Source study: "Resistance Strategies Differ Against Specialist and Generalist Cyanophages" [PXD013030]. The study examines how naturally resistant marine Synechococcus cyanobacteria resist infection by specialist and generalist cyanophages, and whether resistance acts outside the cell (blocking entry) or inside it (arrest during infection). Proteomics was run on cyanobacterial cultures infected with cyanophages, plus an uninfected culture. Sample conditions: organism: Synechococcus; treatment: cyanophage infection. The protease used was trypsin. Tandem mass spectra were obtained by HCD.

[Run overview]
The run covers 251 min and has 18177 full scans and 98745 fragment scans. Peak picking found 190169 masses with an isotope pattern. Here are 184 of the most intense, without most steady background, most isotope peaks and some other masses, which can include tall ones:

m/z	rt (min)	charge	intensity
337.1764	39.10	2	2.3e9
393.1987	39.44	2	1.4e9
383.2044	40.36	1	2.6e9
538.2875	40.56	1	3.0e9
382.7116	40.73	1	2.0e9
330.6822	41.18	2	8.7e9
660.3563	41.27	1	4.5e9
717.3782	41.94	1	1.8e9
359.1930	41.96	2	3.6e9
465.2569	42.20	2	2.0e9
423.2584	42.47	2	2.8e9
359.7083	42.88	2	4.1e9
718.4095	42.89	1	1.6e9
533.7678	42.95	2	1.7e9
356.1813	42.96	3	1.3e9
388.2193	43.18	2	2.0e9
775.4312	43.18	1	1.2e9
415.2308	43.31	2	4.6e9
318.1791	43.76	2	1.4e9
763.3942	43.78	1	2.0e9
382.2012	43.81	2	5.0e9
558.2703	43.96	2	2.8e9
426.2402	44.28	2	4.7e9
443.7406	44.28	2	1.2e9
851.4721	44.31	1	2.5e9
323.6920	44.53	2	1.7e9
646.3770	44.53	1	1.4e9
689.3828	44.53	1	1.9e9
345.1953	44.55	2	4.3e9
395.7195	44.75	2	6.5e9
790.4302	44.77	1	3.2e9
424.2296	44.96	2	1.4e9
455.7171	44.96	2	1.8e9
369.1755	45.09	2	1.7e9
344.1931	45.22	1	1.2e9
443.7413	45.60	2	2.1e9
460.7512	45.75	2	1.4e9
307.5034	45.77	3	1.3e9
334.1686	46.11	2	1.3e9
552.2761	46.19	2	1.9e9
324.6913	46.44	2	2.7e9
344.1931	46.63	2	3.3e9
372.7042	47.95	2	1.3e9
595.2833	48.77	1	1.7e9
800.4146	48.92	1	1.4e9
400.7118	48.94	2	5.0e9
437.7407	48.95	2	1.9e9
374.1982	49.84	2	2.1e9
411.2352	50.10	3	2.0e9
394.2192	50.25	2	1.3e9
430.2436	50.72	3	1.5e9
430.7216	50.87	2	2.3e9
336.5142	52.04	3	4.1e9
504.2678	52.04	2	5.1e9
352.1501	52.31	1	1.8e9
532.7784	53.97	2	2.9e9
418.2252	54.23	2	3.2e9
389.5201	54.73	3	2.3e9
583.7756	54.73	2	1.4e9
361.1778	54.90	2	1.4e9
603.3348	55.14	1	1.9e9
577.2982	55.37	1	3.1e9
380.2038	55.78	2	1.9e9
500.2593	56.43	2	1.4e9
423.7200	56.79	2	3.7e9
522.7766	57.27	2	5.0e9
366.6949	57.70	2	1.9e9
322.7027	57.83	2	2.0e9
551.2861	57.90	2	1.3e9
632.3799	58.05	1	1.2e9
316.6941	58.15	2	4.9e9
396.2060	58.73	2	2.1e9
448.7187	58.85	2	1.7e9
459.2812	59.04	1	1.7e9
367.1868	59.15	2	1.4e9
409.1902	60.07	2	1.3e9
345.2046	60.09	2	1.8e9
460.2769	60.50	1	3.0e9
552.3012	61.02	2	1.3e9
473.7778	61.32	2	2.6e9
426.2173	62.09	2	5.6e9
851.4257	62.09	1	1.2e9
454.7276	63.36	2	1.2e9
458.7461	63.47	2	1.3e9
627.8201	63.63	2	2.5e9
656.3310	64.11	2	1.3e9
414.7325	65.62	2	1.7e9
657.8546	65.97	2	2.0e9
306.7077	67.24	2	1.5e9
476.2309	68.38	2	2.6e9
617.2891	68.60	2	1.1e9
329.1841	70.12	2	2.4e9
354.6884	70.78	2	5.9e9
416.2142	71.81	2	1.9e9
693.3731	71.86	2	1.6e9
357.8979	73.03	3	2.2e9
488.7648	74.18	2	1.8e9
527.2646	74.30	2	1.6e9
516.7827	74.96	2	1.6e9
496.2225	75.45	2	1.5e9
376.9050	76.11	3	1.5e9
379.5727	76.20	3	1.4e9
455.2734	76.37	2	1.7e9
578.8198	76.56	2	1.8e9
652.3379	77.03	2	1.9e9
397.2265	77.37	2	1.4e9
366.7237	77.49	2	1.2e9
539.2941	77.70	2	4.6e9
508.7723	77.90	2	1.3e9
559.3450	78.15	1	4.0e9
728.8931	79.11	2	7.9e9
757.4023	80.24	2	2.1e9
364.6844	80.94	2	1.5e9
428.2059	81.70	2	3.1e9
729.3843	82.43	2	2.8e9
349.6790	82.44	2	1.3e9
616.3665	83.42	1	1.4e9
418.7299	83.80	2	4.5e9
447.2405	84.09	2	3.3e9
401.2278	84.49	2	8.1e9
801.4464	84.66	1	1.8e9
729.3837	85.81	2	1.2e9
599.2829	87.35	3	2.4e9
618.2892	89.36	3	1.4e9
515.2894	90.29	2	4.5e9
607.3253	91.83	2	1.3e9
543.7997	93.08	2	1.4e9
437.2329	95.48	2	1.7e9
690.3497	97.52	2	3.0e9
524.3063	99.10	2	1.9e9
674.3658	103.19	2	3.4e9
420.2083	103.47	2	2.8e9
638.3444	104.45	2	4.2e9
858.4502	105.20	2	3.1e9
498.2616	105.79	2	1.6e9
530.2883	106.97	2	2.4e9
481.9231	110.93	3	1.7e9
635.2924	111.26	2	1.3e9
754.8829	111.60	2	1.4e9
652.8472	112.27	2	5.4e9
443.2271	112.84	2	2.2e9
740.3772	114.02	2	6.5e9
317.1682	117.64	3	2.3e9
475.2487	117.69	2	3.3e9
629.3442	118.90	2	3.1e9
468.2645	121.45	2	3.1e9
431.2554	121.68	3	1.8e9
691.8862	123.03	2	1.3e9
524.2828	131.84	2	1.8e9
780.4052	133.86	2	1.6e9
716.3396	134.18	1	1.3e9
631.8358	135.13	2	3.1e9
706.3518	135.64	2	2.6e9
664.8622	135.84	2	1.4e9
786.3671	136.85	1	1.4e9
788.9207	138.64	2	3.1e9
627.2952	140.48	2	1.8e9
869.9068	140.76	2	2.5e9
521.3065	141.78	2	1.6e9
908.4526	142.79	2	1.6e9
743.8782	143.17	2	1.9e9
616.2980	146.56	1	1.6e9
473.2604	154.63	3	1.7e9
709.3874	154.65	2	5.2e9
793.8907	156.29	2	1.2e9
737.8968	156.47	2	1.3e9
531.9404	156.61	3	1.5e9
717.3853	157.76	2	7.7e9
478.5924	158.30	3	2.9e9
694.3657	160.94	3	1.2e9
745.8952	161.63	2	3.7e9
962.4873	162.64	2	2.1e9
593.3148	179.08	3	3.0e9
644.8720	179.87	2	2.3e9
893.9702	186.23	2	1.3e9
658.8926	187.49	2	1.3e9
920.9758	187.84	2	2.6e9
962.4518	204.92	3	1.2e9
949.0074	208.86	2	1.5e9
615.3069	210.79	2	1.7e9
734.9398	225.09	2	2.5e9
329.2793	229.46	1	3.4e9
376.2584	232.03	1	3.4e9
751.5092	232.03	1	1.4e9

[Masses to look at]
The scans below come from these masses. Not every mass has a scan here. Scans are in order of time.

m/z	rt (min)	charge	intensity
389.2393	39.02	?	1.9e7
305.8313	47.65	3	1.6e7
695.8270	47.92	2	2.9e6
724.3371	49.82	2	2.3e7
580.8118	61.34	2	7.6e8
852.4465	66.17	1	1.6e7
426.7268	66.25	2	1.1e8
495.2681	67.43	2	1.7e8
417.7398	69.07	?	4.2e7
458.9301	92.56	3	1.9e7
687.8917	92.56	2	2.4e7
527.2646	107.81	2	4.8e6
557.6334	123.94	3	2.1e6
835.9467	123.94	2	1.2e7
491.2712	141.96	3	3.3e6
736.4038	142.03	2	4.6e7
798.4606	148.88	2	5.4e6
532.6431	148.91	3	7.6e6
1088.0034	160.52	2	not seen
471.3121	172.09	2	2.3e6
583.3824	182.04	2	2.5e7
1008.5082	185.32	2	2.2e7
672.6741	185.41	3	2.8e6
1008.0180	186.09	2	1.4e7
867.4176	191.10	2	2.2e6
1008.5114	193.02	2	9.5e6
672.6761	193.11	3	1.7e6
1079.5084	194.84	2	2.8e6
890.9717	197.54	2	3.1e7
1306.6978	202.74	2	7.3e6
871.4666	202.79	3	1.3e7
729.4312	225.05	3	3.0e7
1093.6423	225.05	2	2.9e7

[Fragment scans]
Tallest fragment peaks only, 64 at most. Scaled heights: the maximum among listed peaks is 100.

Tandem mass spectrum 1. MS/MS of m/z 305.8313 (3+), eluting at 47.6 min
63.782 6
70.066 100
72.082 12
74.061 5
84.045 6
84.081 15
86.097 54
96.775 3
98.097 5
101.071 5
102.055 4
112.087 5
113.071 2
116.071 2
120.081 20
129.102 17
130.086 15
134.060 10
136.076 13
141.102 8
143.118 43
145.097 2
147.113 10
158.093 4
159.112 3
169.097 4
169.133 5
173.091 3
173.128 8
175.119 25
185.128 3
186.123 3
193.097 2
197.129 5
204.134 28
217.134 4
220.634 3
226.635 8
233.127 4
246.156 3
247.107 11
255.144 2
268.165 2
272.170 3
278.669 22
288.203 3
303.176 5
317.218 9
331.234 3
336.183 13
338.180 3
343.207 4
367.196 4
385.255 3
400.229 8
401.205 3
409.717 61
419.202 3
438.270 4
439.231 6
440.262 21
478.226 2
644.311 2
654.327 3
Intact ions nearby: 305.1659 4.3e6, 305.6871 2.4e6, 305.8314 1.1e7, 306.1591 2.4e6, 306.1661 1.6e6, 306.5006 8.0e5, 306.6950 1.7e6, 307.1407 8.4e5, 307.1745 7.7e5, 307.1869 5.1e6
Annotation: 70.07 (imm P), 84.05 (imm Q-17), 101.07 (imm Q), 112.09 (imm R-17), 120.08 (imm F), 158.09 (y1-17), 175.12 (y1), 217.13 (a2), 278.67 (y4^2), 303.18 (y2), 336.18 (y5^2), 400.23 (y3), 401.21 (y6-17^2), 409.72 (y6^2), 419.20 (internal-FDR), 654.33 (y5-17)
Suggested sequence: PFDRPQR [confident, 99%]

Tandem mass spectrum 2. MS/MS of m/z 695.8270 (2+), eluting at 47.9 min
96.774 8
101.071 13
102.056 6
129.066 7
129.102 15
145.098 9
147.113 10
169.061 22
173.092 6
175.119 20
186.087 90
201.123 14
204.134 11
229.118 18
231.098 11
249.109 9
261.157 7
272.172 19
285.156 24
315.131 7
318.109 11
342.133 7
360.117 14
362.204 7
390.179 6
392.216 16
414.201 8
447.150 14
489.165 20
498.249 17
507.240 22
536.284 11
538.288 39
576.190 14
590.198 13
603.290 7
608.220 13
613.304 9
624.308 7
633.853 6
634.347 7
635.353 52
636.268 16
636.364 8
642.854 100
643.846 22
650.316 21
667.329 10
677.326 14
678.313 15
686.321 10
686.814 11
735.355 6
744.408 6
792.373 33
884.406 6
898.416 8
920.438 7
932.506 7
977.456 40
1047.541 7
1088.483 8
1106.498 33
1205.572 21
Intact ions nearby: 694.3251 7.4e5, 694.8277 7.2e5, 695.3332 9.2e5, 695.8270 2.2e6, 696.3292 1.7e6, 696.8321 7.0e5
Annotation: 101.07 (imm Q), 102.06 (imm E), 129.10 (y1-18), 147.11 (y1), 169.06 (b2-17), 186.09 (b2), 285.16 (b3), 315.13 (internal-EGQ), 392.22 (y4), 414.20 (b4), 507.24 (y5), 603.29 (y12^2), 686.81 (prec-18^2), 735.36 (y7), 792.37 (y8), 884.41 (b9), 920.44 (y9), 977.46 (y10), 1088.48 (y11-18), 1106.50 (y11), 1205.57 (y12)
Suggested sequence: GQVEGQGVEDGTSK [confident, 99%]

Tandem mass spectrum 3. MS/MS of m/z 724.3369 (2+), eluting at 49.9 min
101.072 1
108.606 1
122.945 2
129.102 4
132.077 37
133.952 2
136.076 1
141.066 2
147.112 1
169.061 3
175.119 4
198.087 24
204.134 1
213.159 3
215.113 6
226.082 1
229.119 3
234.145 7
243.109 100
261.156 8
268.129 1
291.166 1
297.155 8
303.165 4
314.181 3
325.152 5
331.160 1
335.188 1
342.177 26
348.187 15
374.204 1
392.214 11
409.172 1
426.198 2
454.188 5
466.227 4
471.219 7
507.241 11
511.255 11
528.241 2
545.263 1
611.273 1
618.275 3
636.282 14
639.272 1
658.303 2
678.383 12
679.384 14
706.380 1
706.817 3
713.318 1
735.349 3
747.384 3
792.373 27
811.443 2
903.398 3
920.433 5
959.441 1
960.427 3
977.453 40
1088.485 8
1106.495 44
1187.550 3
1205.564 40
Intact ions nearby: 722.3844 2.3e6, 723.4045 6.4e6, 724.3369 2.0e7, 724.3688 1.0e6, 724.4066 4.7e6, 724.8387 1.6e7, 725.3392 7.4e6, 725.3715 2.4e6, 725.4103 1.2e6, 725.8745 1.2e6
Relative to scan 2, the neutral mass is about 57.02 Da heavier. Shared peaks include scan 2's y4, y5, y7, y8, y9, y10, y11 and y12. Moved by the same mass: scan 2's b2 to 243.11, b3 to 342.18, b4 to 471.22.
Annotation: 101.07 (imm Q), 129.10 (y1-18), 147.11 (y1), 215.11 (a2), 226.08 (b2-17), 229.12 (internal-VE), 234.15 (y2), 243.11 (b2), 314.18 (a3), 325.15 (b3-17), 342.18 (b3), 374.20 (y4-18), 392.21 (y4), 454.19 (b4-17), 471.22 (b4), 507.24 (y5), 528.24 (b5), 618.28 (y6-18), 636.28 (y6), 639.27 (b6-17), 658.30 (y13-18^2), 713.32 (b7), 735.35 (y7), 792.37 (y8), 903.40 (y9-17), 920.43 (y9), 959.44 (y10-18), 960.43 (y10-17), 977.45 (y10), 1088.49 (y11-18), 1106.50 (y11), 1187.55 (y12-18), 1205.56 (y12)
Suggested sequence: [Carbamidomethyl]-GQVEGQGVEDGTSK [possible, 50%] or none of these [possible, 50%]

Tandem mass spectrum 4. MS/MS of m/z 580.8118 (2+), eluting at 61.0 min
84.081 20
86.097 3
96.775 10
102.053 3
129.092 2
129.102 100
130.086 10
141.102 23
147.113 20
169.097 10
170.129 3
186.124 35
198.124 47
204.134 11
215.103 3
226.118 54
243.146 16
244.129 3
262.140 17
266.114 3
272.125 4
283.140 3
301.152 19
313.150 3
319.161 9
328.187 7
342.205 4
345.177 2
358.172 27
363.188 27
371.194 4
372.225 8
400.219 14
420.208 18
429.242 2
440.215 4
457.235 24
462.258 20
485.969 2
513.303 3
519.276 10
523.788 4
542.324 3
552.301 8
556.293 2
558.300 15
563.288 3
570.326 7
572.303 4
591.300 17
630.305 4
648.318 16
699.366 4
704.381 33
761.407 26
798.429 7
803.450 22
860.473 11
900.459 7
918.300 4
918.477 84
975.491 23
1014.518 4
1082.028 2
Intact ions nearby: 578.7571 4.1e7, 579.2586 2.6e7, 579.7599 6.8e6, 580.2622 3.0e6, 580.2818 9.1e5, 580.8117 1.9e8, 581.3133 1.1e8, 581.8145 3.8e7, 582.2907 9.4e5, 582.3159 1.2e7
Annotation: 84.08 (imm K-17), 86.10 (imm L/I), 129.10 (y1-18), 130.09 (y1-17), 147.11 (y1), 215.10 (internal-DV), 226.12 (b2-17), 243.15 (b2), 244.13 (y2-18), 262.14 (y2), 328.19 (internal-DVI), 342.21 (internal-VIE), 345.18 (y3-18), 358.17 (b3), 363.19 (y3), 429.24 (a4), 440.22 (b4-17), 457.24 (b4), 462.26 (y4), 523.79 (y9^2), 570.33 (b5), 572.30 (prec-17^2), 591.30 (y5), 699.37 (b6), 704.38 (y6), 798.43 (b7), 803.45 (y7), 900.46 (y8-18), 918.48 (y8), 1014.52 (b9)
Suggested sequence: [Carbamidomethyl]-GKDVIEVTDK [unlikely, 30%] or GKDVIE[Carbamidomethyl]VTDK [unlikely, 20%] or GK[Carbamidomethyl]DVIEVTDK [unlikely, 20%] or none of these [unlikely, 30%]

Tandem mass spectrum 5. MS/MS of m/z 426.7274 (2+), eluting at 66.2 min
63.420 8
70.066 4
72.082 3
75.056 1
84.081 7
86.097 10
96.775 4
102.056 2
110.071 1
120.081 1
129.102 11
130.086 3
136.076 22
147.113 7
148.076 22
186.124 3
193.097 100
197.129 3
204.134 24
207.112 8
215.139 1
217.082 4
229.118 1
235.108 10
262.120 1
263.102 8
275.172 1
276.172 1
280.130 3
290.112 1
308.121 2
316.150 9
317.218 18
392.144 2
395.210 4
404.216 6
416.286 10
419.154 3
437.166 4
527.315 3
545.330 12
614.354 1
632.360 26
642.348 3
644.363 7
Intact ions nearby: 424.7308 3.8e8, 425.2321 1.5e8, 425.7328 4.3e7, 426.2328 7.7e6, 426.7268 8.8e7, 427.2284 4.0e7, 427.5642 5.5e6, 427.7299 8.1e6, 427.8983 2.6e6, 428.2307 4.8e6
Annotation: 72.08 (imm V), 84.08 (imm K-17), 86.10 (imm L/I), 102.06 (imm E), 129.10 (y1-18), 130.09 (y1-17), 136.08 (imm Y), 147.11 (y1), 186.12 (y2-18), 193.10 (a1), 204.13 (y2), 217.08 (internal-SE), 229.12 (internal-EV), 280.13 (a2), 290.11 (b2-18), 308.12 (b2), 316.15 (internal-SEV), 317.22 (y3), 416.29 (y4), 419.15 (b3-18), 437.17 (b3), 527.32 (y5-18), 545.33 (y5), 614.35 (y6-18), 632.36 (y6)
Suggested sequence: [Carbamidomethyl]-YSEVLGK [probable, 85%] or none of these [unlikely, 15%]

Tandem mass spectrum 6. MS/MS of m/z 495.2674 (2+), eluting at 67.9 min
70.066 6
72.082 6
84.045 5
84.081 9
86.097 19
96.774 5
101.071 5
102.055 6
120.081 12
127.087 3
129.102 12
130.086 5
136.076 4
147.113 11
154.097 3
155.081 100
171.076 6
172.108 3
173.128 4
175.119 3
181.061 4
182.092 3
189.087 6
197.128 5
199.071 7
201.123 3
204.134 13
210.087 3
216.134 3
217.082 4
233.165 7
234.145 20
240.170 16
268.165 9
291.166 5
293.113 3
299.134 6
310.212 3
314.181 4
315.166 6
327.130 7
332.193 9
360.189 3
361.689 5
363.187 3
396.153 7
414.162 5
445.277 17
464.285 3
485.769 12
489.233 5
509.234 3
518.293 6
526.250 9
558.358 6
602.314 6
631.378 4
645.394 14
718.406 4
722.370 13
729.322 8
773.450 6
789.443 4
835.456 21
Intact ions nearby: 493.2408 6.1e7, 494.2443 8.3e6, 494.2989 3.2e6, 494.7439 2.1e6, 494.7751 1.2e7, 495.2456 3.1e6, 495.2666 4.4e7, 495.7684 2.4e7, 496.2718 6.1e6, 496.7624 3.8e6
Annotation: 84.05 (imm E-18), 84.08 (imm K-17), 86.10 (imm L/I), 101.07 (imm Q), 102.06 (a1), 129.10 (y1-18), 130.09 (y1-17), 147.11 (y1), 189.09 (a2), 199.07 (b2-18), 204.13 (y2), 217.08 (b2), 314.18 (y3-18), 315.17 (y3-17), 327.13 (b4-18), 332.19 (y3), 414.16 (b5-18), 445.28 (y4), 558.36 (y5), 645.39 (y6), 773.45 (y8)
Suggested sequence: ESGASIIQGK [confident, 99%]

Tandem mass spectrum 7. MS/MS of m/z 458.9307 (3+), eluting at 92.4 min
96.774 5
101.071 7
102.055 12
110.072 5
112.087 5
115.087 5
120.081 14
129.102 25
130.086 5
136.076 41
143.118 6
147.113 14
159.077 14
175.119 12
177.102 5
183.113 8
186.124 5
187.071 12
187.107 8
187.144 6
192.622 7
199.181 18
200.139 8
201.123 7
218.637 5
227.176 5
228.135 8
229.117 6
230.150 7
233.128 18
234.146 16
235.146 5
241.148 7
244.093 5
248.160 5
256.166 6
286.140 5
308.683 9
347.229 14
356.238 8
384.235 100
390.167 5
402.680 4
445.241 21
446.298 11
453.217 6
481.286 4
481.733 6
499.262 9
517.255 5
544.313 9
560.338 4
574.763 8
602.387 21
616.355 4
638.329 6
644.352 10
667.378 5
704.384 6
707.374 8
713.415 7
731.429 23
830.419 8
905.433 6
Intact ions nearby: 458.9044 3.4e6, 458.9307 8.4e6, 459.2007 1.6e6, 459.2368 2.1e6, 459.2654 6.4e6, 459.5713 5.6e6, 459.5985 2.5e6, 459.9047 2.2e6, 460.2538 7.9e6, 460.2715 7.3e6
Annotation: 101.07 (imm Q), 102.06 (imm E), 112.09 (imm R-17), 120.08 (b2-17^2), 129.10 (y1-18), 130.09 (y1-17), 136.08 (imm Y), 147.11 (y1), 159.08 (internal-EG-28), 183.11 (internal-IS-18), 187.07 (internal-EG), 192.62 (b3^2), 200.14 (internal-VQ-28), 201.12 (internal-IS), 228.14 (internal-VQ), 234.15 (y2), 241.15 (b4^2), 256.17 (internal-GVV), 286.14 (internal-EGV), 347.23 (y3), 356.24 (a3), 384.24 (b3), 390.17 (internal-PYE), 446.30 (y4), 481.29 (b4), 602.39 (y6), 616.36 (a5), 644.35 (b5), 713.42 (y7-18), 731.43 (y7), 830.42 (b7)
Suggested sequence: RVQPYEGVVISK [confident, 99%]

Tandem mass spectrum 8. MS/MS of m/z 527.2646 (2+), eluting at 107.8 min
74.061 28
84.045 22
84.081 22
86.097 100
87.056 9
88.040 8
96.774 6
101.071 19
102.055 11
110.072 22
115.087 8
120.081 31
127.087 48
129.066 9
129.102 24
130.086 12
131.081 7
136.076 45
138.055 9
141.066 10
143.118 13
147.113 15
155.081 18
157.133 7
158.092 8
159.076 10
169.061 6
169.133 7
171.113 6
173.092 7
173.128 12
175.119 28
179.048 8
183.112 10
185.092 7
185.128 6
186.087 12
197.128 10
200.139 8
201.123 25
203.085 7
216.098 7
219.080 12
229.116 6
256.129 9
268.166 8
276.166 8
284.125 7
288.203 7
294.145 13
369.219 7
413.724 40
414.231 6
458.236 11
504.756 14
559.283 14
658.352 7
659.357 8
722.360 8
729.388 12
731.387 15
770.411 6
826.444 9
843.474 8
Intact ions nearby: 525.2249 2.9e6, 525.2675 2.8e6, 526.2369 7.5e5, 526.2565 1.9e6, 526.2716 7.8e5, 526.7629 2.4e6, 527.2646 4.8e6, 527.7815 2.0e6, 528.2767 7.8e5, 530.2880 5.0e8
Annotation: no ion series assigned
Suggested sequence: unassigned

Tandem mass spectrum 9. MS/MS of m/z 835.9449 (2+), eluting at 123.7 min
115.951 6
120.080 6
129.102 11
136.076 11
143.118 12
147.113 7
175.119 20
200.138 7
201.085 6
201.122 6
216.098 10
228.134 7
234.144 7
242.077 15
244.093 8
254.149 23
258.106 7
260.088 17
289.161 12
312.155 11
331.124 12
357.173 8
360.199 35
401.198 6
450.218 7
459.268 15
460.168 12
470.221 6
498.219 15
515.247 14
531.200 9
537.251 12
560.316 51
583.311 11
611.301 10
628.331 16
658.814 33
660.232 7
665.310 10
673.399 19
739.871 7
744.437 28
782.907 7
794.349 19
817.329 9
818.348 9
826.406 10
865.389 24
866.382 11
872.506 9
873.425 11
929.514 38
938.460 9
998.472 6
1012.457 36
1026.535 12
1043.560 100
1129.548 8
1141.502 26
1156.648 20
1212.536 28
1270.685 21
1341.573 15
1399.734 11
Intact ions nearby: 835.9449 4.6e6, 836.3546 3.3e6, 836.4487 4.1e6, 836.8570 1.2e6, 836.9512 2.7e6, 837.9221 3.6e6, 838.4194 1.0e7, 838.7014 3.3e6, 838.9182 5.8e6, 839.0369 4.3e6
Annotation: 175.12 (y1), 200.14 (internal-NI-28), 201.12 (internal-SI), 216.10 (internal-EN-28), 228.13 (internal-NI), 244.09 (internal-EN), 254.15 (b3-18), 289.16 (y2), 360.20 (y3), 401.20 (b4), 459.27 (y4), 498.22 (b5-17), 515.25 (b5), 560.32 (y5), 611.30 (b6-17), 628.33 (b6), 673.40 (y6), 744.44 (y7), 929.51 (y9), 1026.54 (y10-17), 1043.56 (y10), 1156.65 (y11), 1270.69 (y12), 1399.73 (y13)
Suggested sequence: ASIENINGQAITVANR [confident, 99%]

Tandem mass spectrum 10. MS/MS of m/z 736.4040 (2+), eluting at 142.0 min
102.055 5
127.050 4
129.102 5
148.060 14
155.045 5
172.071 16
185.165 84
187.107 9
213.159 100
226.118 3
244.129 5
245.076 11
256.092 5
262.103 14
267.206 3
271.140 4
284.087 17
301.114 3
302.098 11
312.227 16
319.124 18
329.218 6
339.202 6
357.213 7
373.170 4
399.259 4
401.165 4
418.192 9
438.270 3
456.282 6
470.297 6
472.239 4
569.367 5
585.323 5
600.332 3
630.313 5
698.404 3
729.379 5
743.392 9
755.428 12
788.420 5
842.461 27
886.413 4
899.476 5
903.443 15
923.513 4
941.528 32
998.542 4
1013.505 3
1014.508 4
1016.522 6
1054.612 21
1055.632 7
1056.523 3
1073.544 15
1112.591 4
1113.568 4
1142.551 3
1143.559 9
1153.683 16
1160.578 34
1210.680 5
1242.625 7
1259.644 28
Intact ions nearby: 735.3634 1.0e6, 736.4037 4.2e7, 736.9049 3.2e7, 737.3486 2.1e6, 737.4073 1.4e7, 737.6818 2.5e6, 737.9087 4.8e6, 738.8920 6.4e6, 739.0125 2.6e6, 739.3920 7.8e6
Annotation: 102.06 (imm E), 148.06 (y1), 172.07 (internal-GN), 185.17 (a2), 187.11 (internal-VS), 213.16 (b2), 244.13 (internal-DK), 245.08 (y2-17), 262.10 (y2), 271.14 (internal-VGN), 301.11 (y3-18), 302.10 (y3-17), 312.23 (b3), 319.12 (y3), 357.21 (internal-IDK), 373.17 (internal-DKE), 399.26 (b4), 401.17 (y4-17), 418.19 (y4), 438.27 (b5-18), 456.28 (b5), 470.30 (internal-KELV), 569.37 (b6), 788.42 (y7), 886.41 (y8-17), 903.44 (y8), 923.51 (b9-18), 941.53 (b9), 1016.52 (y9), 1054.61 (b10), 1056.52 (y10-17), 1073.54 (y10), 1143.56 (y11-17), 1153.68 (b11), 1160.58 (y11), 1242.63 (y12-17), 1259.64 (y12)
Suggested sequence: VIVSGIDKELVGNE [confident, 99%]

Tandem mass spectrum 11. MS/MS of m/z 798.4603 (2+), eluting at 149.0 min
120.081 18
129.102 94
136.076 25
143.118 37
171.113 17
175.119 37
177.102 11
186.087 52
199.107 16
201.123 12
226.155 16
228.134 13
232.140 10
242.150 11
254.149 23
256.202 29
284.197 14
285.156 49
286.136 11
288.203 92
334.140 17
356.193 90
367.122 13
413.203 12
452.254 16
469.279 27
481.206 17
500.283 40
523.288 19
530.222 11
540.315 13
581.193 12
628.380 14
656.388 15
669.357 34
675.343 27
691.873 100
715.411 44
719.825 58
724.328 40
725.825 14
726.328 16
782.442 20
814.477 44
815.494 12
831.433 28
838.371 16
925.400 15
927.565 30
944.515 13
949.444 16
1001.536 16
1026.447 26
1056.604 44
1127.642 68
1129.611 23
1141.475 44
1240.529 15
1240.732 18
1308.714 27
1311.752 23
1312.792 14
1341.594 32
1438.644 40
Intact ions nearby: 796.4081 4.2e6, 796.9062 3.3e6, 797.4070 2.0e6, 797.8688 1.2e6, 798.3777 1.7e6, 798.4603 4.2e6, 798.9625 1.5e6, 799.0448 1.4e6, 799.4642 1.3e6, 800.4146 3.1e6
Annotation: 143.12 (internal-VA-28), 171.11 (internal-VA), 175.12 (y1), 186.09 (b2), 226.16 (internal-KP), 228.13 (internal-GVA), 284.20 (internal-VAL), 285.16 (b3), 288.20 (y2), 356.19 (b4), 469.28 (b5), 500.28 (y4), 540.32 (b6), 628.38 (y5), 656.39 (y12^2), 669.36 (b7), 715.41 (y6), 782.44 (b8), 814.48 (y7), 927.57 (y8), 1056.60 (y9), 1127.64 (y10), 1240.73 (y11), 1308.71 (b13)
Suggested sequence: [Carbamidomethyl]-AGVALAEIVSKPDLR [likely, 65%] or none of these [unlikely, 35%]

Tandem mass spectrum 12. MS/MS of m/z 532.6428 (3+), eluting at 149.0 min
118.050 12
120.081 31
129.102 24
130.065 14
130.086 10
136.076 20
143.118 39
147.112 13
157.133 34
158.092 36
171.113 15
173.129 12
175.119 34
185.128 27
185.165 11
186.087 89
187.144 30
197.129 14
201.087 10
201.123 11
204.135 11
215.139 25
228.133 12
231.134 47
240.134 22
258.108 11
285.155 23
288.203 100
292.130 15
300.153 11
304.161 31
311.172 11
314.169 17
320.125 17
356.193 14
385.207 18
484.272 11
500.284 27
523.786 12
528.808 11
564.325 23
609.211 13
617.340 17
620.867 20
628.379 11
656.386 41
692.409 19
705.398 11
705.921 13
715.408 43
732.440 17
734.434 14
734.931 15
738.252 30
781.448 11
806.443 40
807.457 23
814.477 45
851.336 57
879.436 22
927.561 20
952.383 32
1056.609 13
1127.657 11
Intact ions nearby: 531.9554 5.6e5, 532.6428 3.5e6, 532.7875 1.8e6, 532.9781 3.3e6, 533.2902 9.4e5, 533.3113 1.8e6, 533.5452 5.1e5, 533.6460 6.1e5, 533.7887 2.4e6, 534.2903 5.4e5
Annotation: 158.09 (a2), 175.12 (y1), 186.09 (b2), 228.13 (internal-GVA), 285.16 (b3), 288.20 (y2), 314.17 (internal-LAE), 356.19 (b4), 385.21 (internal-ALAE), 500.28 (y4), 528.81 (y9^2), 564.33 (y10^2), 620.87 (y11^2), 628.38 (y5), 656.39 (y12^2), 705.92 (y13^2), 715.41 (y6), 734.43 (y14^2), 734.93 (y14^2 iso1), 814.48 (y7), 927.56 (y8), 1056.61 (y9), 1127.66 (y10)
Suggested sequence: [Carbamidomethyl]-AGVALAEIVSKPDLR [probable, 85%] or none of these [unlikely, 15%]

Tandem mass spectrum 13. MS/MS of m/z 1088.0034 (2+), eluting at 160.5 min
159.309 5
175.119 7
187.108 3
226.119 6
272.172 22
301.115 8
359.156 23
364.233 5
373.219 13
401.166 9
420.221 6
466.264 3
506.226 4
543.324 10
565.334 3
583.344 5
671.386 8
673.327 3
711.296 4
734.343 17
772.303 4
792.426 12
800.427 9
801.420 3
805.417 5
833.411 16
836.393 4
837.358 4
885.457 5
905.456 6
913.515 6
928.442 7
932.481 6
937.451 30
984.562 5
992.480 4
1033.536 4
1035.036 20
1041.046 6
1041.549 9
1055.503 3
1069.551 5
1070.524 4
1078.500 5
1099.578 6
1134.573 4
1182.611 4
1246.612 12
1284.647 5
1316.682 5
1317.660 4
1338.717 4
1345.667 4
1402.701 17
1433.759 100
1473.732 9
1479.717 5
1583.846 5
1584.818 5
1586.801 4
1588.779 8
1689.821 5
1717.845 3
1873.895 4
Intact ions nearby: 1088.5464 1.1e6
Annotation: 175.12 (y1), 272.17 (y2), 301.12 (b3), 373.22 (y3), 401.17 (internal-PSTD), 543.32 (y5), 671.39 (y6), 772.30 (b8), 800.43 (y7), 836.39 (y16-18^2), 905.46 (y18-64^2), 913.52 (y8), 928.44 (y18-18^2), 937.45 (y18^2), 984.56 (y9), 992.48 (y19-18^2), 1055.50 (prec-64^2), 1078.50 (prec-18^2), 1099.58 (y10), 1182.61 (y11-64), 1246.61 (y11), 1345.67 (y12), 1402.70 (y13), 1473.73 (y14), 1588.78 (y15), 1689.82 (y16), 1873.90 (y18)
Suggested sequence: GDQPSTDAGVM[Oxidation]DALEQGLTPR selected as M+1 [confident, 99%]

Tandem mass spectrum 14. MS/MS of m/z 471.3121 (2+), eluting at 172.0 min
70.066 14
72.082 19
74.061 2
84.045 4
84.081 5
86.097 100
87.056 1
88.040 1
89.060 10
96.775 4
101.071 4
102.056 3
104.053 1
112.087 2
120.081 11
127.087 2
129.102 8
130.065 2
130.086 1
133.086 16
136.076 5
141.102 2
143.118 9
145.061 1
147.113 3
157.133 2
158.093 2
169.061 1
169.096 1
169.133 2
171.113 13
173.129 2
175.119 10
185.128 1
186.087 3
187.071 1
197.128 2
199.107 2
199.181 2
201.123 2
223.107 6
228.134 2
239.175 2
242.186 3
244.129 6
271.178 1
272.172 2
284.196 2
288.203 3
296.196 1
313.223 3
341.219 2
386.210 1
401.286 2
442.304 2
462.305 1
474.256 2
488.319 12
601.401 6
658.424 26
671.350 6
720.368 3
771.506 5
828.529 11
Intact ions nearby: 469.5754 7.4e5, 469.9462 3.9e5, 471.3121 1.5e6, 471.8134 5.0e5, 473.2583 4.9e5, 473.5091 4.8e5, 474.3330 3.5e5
Annotation: 86.10 (imm L/I), 112.09 (imm R-17), 143.12 (a2), 158.09 (y1-17), 171.11 (b2), 173.13 (internal-LS-28), 175.12 (y1), 201.12 (internal-LS), 228.13 (internal-GLG), 271.18 (y2-17), 284.20 (b3), 288.20 (y2), 313.22 (a4), 341.22 (b4), 401.29 (y3), 462.31 (prec-18^2), 488.32 (y4), 601.40 (y5), 658.42 (y6), 771.51 (y7), 828.53 (y8)
Suggested sequence: LGLGLSLIR [confident, 99%]

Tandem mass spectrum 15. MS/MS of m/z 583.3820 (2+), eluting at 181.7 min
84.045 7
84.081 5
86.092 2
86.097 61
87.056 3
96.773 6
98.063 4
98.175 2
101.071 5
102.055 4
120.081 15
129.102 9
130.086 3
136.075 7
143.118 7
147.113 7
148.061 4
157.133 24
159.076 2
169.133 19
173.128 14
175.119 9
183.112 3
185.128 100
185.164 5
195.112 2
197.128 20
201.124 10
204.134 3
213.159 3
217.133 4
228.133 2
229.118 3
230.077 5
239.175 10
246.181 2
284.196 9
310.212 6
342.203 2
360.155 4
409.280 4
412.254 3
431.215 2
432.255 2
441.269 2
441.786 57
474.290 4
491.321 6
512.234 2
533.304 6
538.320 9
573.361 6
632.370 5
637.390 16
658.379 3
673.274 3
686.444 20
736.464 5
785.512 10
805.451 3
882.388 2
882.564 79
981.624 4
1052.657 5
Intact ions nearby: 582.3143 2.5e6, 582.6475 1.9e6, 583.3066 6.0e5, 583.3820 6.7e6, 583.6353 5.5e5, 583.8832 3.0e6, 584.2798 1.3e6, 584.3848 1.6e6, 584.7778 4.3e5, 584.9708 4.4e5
Annotation: no ion series assigned
Suggested sequence: no reliable match

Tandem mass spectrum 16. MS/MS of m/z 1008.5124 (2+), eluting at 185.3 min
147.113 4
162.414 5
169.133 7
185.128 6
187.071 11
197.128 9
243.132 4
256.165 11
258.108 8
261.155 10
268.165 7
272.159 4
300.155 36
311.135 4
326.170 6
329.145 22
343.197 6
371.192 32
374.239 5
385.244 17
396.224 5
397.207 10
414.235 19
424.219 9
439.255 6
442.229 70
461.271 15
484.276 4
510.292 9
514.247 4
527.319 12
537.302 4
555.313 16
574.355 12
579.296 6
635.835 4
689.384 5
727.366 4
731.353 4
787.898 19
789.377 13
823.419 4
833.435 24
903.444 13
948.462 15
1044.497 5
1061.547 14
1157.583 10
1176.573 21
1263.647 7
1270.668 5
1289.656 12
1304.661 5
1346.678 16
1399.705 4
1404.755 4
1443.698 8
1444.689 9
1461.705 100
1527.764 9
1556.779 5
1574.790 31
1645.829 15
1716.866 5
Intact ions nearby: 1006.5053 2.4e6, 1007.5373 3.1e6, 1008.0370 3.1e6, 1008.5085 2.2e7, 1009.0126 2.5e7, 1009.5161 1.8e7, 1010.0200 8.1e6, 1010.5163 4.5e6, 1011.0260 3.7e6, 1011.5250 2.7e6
Annotation: 147.11 (y1), 185.13 (internal-IA), 187.07 (b2), 243.13 (internal-EI), 256.17 (internal-IAA), 261.16 (y2), 272.16 (a3), 300.16 (b3), 343.20 (a4), 371.19 (b4), 374.24 (y3), 414.24 (a5), 424.22 (b5-18), 442.23 (b5), 461.27 (y4), 527.32 (a6), 537.30 (b6-18), 555.31 (b6), 574.36 (y5), 689.38 (y6), 727.37 (b8), 731.35 (y14^2), 787.90 (y15^2), 823.42 (y16^2), 833.44 (y8), 948.46 (y9), 1061.55 (y10), 1176.57 (y11), 1289.66 (y12), 1346.68 (y13), 1443.70 (y14-18), 1444.69 (y14-17), 1461.71 (y14), 1556.78 (y15-18), 1574.79 (y15), 1645.83 (y16), 1716.87 (y17)
Suggested sequence: GEIAAIN[Deamidated]GLDLDGSDLSLNK [confident, 99%]

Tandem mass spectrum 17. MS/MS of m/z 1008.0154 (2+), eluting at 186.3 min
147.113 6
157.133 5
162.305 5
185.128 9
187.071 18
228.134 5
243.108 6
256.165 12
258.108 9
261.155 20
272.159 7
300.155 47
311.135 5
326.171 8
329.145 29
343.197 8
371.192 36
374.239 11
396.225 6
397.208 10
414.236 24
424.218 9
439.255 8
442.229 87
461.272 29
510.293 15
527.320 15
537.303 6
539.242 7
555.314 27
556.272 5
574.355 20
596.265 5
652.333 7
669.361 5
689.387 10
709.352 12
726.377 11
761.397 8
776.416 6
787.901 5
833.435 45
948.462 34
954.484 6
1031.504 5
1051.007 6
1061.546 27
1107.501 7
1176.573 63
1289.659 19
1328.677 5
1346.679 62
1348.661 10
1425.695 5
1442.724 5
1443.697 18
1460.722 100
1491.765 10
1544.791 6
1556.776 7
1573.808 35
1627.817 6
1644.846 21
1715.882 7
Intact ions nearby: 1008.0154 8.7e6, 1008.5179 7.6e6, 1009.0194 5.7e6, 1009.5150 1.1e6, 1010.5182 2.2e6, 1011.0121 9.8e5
Compared with scan 16, this peptide measures about 0.99 Da lighter. Shared peaks include scan 16's y5, y6, y8, y9, y10, y11, y12 and y13. Moved by the same mass: that scan's b8 to 726.38, y14 to 1460.72, y15 to 1573.81, y16 to 1644.85, y17 to 1715.88.
Annotation: 147.11 (y1), 157.13 (internal-IA-28), 185.13 (internal-IA), 187.07 (b2), 228.13 (internal-IN), 256.17 (internal-IAA), 261.16 (y2), 272.16 (a3), 300.16 (b3), 343.20 (a4), 371.19 (b4), 374.24 (y3), 414.24 (a5), 424.22 (b5-18), 442.23 (b5), 461.27 (y4), 527.32 (a6), 537.30 (b6-18), 555.31 (b6), 574.36 (y5), 652.33 (b7-17), 669.36 (b7), 689.39 (y6), 709.35 (b8-17), 726.38 (b8), 776.42 (y7), 833.44 (y8), 948.46 (y9), 954.48 (b10), 1061.55 (y10), 1176.57 (y11), 1289.66 (y12), 1328.68 (y13-18), 1346.68 (y13), 1443.70 (y14-17), 1460.72 (y14), 1556.78 (y15-17), 1573.81 (y15), 1627.82 (y16-17), 1644.85 (y16), 1715.88 (y17)
Suggested sequence: GEIAAINGLDLDGSDLSLNK [confident, 99%]

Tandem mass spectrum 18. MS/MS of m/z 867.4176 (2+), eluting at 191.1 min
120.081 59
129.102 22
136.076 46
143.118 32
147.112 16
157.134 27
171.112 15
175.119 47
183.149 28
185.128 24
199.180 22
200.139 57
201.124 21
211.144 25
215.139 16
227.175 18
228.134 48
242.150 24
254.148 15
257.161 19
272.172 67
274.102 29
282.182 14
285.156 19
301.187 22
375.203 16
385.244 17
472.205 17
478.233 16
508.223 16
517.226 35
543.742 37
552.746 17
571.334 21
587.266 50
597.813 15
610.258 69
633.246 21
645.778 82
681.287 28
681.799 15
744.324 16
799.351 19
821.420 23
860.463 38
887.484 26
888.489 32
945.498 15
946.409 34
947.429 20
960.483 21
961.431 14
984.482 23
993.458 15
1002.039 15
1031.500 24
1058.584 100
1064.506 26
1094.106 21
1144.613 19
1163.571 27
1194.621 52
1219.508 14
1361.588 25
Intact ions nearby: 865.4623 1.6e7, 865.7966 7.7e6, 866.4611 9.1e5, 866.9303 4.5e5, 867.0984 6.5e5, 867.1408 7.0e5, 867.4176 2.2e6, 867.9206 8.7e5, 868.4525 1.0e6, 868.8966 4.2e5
Annotation: 120.08 (imm F), 171.11 (a2), 242.15 (y3-18), 587.27 (b5), 799.35 (b7), 946.41 (b8), 1219.51 (b11), 1361.59 (b13)
Suggested sequence: TPTTE[Carbamidomethyl]PDFSADAALIGA [unlikely, 15%] or [Carbamidomethyl]-TPTTEPDFSADAALIGA [unlikely, 10%] or none of these [likely, 75%]

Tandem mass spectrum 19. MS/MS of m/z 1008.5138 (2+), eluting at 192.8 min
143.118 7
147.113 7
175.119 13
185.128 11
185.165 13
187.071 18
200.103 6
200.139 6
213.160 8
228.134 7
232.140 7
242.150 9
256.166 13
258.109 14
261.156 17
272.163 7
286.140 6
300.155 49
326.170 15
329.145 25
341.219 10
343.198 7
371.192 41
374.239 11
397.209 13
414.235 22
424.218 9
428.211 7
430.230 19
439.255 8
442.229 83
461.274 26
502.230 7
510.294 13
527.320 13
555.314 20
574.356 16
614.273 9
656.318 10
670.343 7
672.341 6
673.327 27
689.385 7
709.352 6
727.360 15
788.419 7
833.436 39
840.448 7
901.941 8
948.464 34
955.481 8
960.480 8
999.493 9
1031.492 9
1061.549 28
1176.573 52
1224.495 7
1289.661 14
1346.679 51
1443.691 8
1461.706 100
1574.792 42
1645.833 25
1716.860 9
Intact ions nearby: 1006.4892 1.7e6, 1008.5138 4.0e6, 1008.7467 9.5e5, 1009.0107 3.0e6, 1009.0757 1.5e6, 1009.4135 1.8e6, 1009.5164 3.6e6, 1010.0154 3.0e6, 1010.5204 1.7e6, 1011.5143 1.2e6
Same precursor as scan 16, but 7 min later. The peaks in common include that scan's y10, y11, y12, y13, y14, y15, y16 and y17.
Annotation: 147.11 (y1), 185.13 (internal-IA), 187.07 (b2), 200.14 (internal-LN-28), 228.13 (internal-LN), 256.17 (internal-IAA), 261.16 (y2), 272.16 (a3), 286.14 (internal-IN[Deamidated]G), 300.16 (b3), 343.20 (a4), 371.19 (b4), 374.24 (y3), 414.24 (a5), 424.22 (b5-18), 442.23 (b5), 461.27 (y4), 527.32 (a6), 555.31 (b6), 574.36 (y5), 670.34 (b7), 689.39 (y6), 709.35 (b8-18), 727.36 (b8), 833.44 (y8), 840.45 (b9), 948.46 (y9), 955.48 (b10), 1061.55 (y10), 1176.57 (y11), 1289.66 (y12), 1346.68 (y13), 1443.69 (y14-18), 1461.71 (y14), 1574.79 (y15), 1645.83 (y16), 1716.86 (y17)
Suggested sequence: GEIAAIN[Deamidated]GLDLDGSDLSLNK [confident, 99%]

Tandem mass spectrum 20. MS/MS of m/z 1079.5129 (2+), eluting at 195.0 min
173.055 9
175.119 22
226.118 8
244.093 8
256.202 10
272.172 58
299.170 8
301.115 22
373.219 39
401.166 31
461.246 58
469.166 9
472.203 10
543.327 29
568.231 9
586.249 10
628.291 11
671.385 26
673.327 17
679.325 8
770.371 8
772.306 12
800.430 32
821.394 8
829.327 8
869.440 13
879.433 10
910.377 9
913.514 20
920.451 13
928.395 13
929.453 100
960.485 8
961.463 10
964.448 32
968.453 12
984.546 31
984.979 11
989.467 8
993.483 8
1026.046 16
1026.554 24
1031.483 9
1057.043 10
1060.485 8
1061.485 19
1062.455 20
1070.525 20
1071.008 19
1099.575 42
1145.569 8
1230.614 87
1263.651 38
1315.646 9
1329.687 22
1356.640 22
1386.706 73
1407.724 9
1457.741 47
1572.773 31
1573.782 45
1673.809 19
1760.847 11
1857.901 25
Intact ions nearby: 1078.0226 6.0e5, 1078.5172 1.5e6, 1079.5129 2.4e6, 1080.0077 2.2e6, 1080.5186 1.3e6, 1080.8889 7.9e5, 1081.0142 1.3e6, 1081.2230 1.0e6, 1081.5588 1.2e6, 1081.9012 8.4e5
Annotation: 173.06 (b2), 175.12 (y1), 226.12 (internal-QP), 244.09 (internal-DQ), 272.17 (y2), 299.17 (internal-QGL), 301.12 (b3), 373.22 (y3), 401.17 (internal-PSTD), 472.20 (internal-PSTDA), 543.33 (y5), 568.23 (b6-18), 586.25 (b6), 671.39 (y6), 772.31 (b8), 800.43 (y7), 829.33 (b9), 913.51 (y8), 920.45 (y18-18^2), 928.40 (b10), 929.45 (y18^2), 984.55 (y9), 984.98 (y19-17^2), 993.48 (y19^2), 1099.58 (y10), 1230.61 (y11), 1329.69 (y12), 1386.71 (y13), 1457.74 (y14), 1572.77 (y15), 1573.78 (y15 iso1), 1673.81 (y16), 1760.85 (y17), 1857.90 (y18)
Suggested sequence: GDQPSTDAGVMDALEQGLTPR [confident, 99%]

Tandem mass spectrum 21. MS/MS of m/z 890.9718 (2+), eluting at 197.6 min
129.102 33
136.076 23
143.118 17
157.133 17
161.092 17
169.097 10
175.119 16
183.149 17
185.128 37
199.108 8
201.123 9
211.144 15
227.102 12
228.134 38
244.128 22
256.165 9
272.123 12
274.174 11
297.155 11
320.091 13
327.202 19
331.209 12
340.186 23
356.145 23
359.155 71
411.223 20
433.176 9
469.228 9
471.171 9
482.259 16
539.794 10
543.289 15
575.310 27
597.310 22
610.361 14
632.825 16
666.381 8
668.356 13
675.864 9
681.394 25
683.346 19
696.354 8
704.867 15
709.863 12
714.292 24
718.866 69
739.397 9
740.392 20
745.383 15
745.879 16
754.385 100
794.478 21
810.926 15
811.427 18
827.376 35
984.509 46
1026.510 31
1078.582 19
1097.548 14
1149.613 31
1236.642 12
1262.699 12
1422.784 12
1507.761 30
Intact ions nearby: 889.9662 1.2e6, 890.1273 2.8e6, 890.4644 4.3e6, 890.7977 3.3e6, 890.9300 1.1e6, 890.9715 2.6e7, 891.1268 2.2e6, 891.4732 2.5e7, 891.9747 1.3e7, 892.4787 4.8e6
Annotation: 161.09 (y2), 244.13 (b3), 256.17 (y3-18), 272.12 (internal-GVD), 274.17 (y3), 327.20 (y4-18), 340.19 (internal-PIE), 356.15 (internal-PEE), 359.16 (b4), 411.22 (internal-APIE), 469.23 (internal-PEEL), 471.17 (internal-DPEE), 482.26 (internal-PIEAA), 668.36 (internal-PEELKA), 683.35 (b13^2), 709.86 (b14-18^2), 714.29 (b7), 718.87 (b14^2), 745.38 (b15-18^2), 745.88 (b15-18^2 iso1), 754.39 (b15^2), 810.93 (b16^2), 811.43 (b16^2 iso1), 827.38 (b8), 1026.51 (b10), 1236.64 (b12), 1422.78 (y14), 1507.76 (b15)
Suggested sequence: SGVDPEELKAPIEAALAA [confident, 99%]

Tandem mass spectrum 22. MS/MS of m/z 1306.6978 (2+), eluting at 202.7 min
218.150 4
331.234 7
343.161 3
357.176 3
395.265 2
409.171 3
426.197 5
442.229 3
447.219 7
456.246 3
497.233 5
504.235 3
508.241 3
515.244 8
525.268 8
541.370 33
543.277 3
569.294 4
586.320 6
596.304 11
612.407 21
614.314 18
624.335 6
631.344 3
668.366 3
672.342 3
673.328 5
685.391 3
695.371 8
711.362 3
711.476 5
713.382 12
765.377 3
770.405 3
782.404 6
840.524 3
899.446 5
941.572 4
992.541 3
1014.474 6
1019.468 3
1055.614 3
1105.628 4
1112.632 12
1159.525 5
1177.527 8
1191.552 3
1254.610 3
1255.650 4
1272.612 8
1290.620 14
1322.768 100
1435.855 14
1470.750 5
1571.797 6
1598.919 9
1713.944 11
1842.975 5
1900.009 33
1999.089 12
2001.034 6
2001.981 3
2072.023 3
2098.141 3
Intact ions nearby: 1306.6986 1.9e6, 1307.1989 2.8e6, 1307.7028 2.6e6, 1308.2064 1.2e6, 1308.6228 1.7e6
Annotation: 218.15 (y2), 331.23 (y3), 343.16 (internal-GGEV), 357.18 (internal-LGGE), 395.27 (internal-APII), 497.23 (b6-18), 515.24 (b6), 541.37 (y5), 586.32 (a7), 596.30 (b7-18), 612.41 (y6), 614.31 (b7), 685.39 (a8), 695.37 (b8-18), 711.48 (y7), 713.38 (b8), 770.41 (b9), 840.52 (y8), 899.45 (b10), 941.57 (y9), 1014.47 (b11), 1055.61 (y10), 1112.63 (y11), 1159.53 (b12-18), 1177.53 (b12), 1272.61 (b13-18), 1290.62 (b13), 1322.77 (y13), 1435.86 (y14), 1598.92 (y15), 1713.94 (y16), 1842.98 (y17), 1900.01 (y18), 1999.09 (y19), 2072.02 (b21), 2098.14 (y20)
Suggested sequence: ASLGGEVVGEDYLPLGNTEVAPIIAK [confident, 99%]

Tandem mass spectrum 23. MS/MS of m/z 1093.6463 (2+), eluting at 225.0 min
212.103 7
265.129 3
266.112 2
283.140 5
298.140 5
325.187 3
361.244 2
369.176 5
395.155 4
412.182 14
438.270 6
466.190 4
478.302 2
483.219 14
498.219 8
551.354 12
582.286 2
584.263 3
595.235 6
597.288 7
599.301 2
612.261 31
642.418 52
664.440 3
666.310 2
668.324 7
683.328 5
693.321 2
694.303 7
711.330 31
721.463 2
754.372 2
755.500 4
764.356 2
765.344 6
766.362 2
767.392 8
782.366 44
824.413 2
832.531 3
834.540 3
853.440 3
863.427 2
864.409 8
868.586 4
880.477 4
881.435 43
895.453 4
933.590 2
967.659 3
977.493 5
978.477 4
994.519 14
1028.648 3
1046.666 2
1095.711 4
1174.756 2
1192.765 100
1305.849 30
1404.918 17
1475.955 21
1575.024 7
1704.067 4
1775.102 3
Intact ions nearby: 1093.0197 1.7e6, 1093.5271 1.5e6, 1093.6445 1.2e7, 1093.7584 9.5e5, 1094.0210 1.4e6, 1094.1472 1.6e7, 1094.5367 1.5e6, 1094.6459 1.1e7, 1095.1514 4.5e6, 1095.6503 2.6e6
Annotation: 212.10 (b2), 265.13 (b3-18), 266.11 (b3-17), 283.14 (b3), 298.14 (internal-PAE), 325.19 (internal-PGAV), 361.24 (y3), 369.18 (internal-PAEA), 395.16 (b4-17), 412.18 (b4), 438.27 (internal-PGAVL), 466.19 (b5-17), 483.22 (b5), 498.22 (internal-PAEAE), 551.35 (internal-PGAVLI), 584.26 (a6), 595.24 (b6-17), 597.29 (internal-PAEAEV), 612.26 (b6), 642.42 (y6), 693.32 (b7-18), 694.30 (b7-17), 711.33 (b7), 754.37 (a8), 755.50 (y7), 764.36 (b8-18), 765.34 (b8-17), 782.37 (b8), 853.44 (a9), 863.43 (b9-18), 864.41 (b9-17), 868.59 (y8), 881.44 (b9), 967.66 (y9), 977.49 (b10-17), 994.52 (b10), 1095.71 (y11), 1174.76 (y12-18), 1192.77 (y12), 1305.85 (y13), 1404.92 (y14), 1475.96 (y15), 1575.02 (y16), 1704.07 (y17), 1775.10 (y18)
Suggested sequence: NPAEAEVAVIPGAVLIPLATIK [confident, 99%]

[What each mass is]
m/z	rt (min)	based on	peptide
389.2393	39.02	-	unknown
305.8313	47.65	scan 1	PFDRPQR
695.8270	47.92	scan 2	GQVEGQGVEDGTSK
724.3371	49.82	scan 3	[Carbamidomethyl]-GQVEGQGVEDGTSK (uncertain)
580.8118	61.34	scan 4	[Carbamidomethyl]-GKDVIEVTDK (only a guess)
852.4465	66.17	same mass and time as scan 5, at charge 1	[Carbamidomethyl]-YSEVLGK
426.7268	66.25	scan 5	[Carbamidomethyl]-YSEVLGK
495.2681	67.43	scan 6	ESGASIIQGK
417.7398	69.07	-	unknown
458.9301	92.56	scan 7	RVQPYEGVVISK
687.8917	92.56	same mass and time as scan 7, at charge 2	RVQPYEGVVISK
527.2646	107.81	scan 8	unknown
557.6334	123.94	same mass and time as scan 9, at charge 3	ASIENINGQAITVANR
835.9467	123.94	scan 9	ASIENINGQAITVANR
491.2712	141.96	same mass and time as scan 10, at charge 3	VIVSGIDKELVGNE
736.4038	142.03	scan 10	VIVSGIDKELVGNE
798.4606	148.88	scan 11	[Carbamidomethyl]-AGVALAEIVSKPDLR (uncertain)
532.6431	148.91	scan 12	[Carbamidomethyl]-AGVALAEIVSKPDLR
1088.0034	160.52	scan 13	GDQPSTDAGVM[Oxidation]DALEQGLTPR selected as M+1
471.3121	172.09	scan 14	LGLGLSLIR
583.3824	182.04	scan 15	unknown
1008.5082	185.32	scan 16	GEIAAIN[Deamidated]GLDLDGSDLSLNK
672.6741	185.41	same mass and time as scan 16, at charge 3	GEIAAIN[Deamidated]GLDLDGSDLSLNK
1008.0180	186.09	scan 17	GEIAAINGLDLDGSDLSLNK
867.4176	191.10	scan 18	TPTTE[Carbamidomethyl]PDFSADAALIGA (only a guess)
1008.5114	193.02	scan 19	GEIAAIN[Deamidated]GLDLDGSDLSLNK
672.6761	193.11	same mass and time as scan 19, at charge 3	GEIAAIN[Deamidated]GLDLDGSDLSLNK
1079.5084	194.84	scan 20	GDQPSTDAGVMDALEQGLTPR
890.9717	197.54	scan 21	SGVDPEELKAPIEAALAA
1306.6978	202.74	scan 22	ASLGGEVVGEDYLPLGNTEVAPIIAK
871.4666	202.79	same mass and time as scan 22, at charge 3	ASLGGEVVGEDYLPLGNTEVAPIIAK
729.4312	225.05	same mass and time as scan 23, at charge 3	NPAEAEVAVIPGAVLIPLATIK
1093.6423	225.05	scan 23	NPAEAEVAVIPGAVLIPLATIK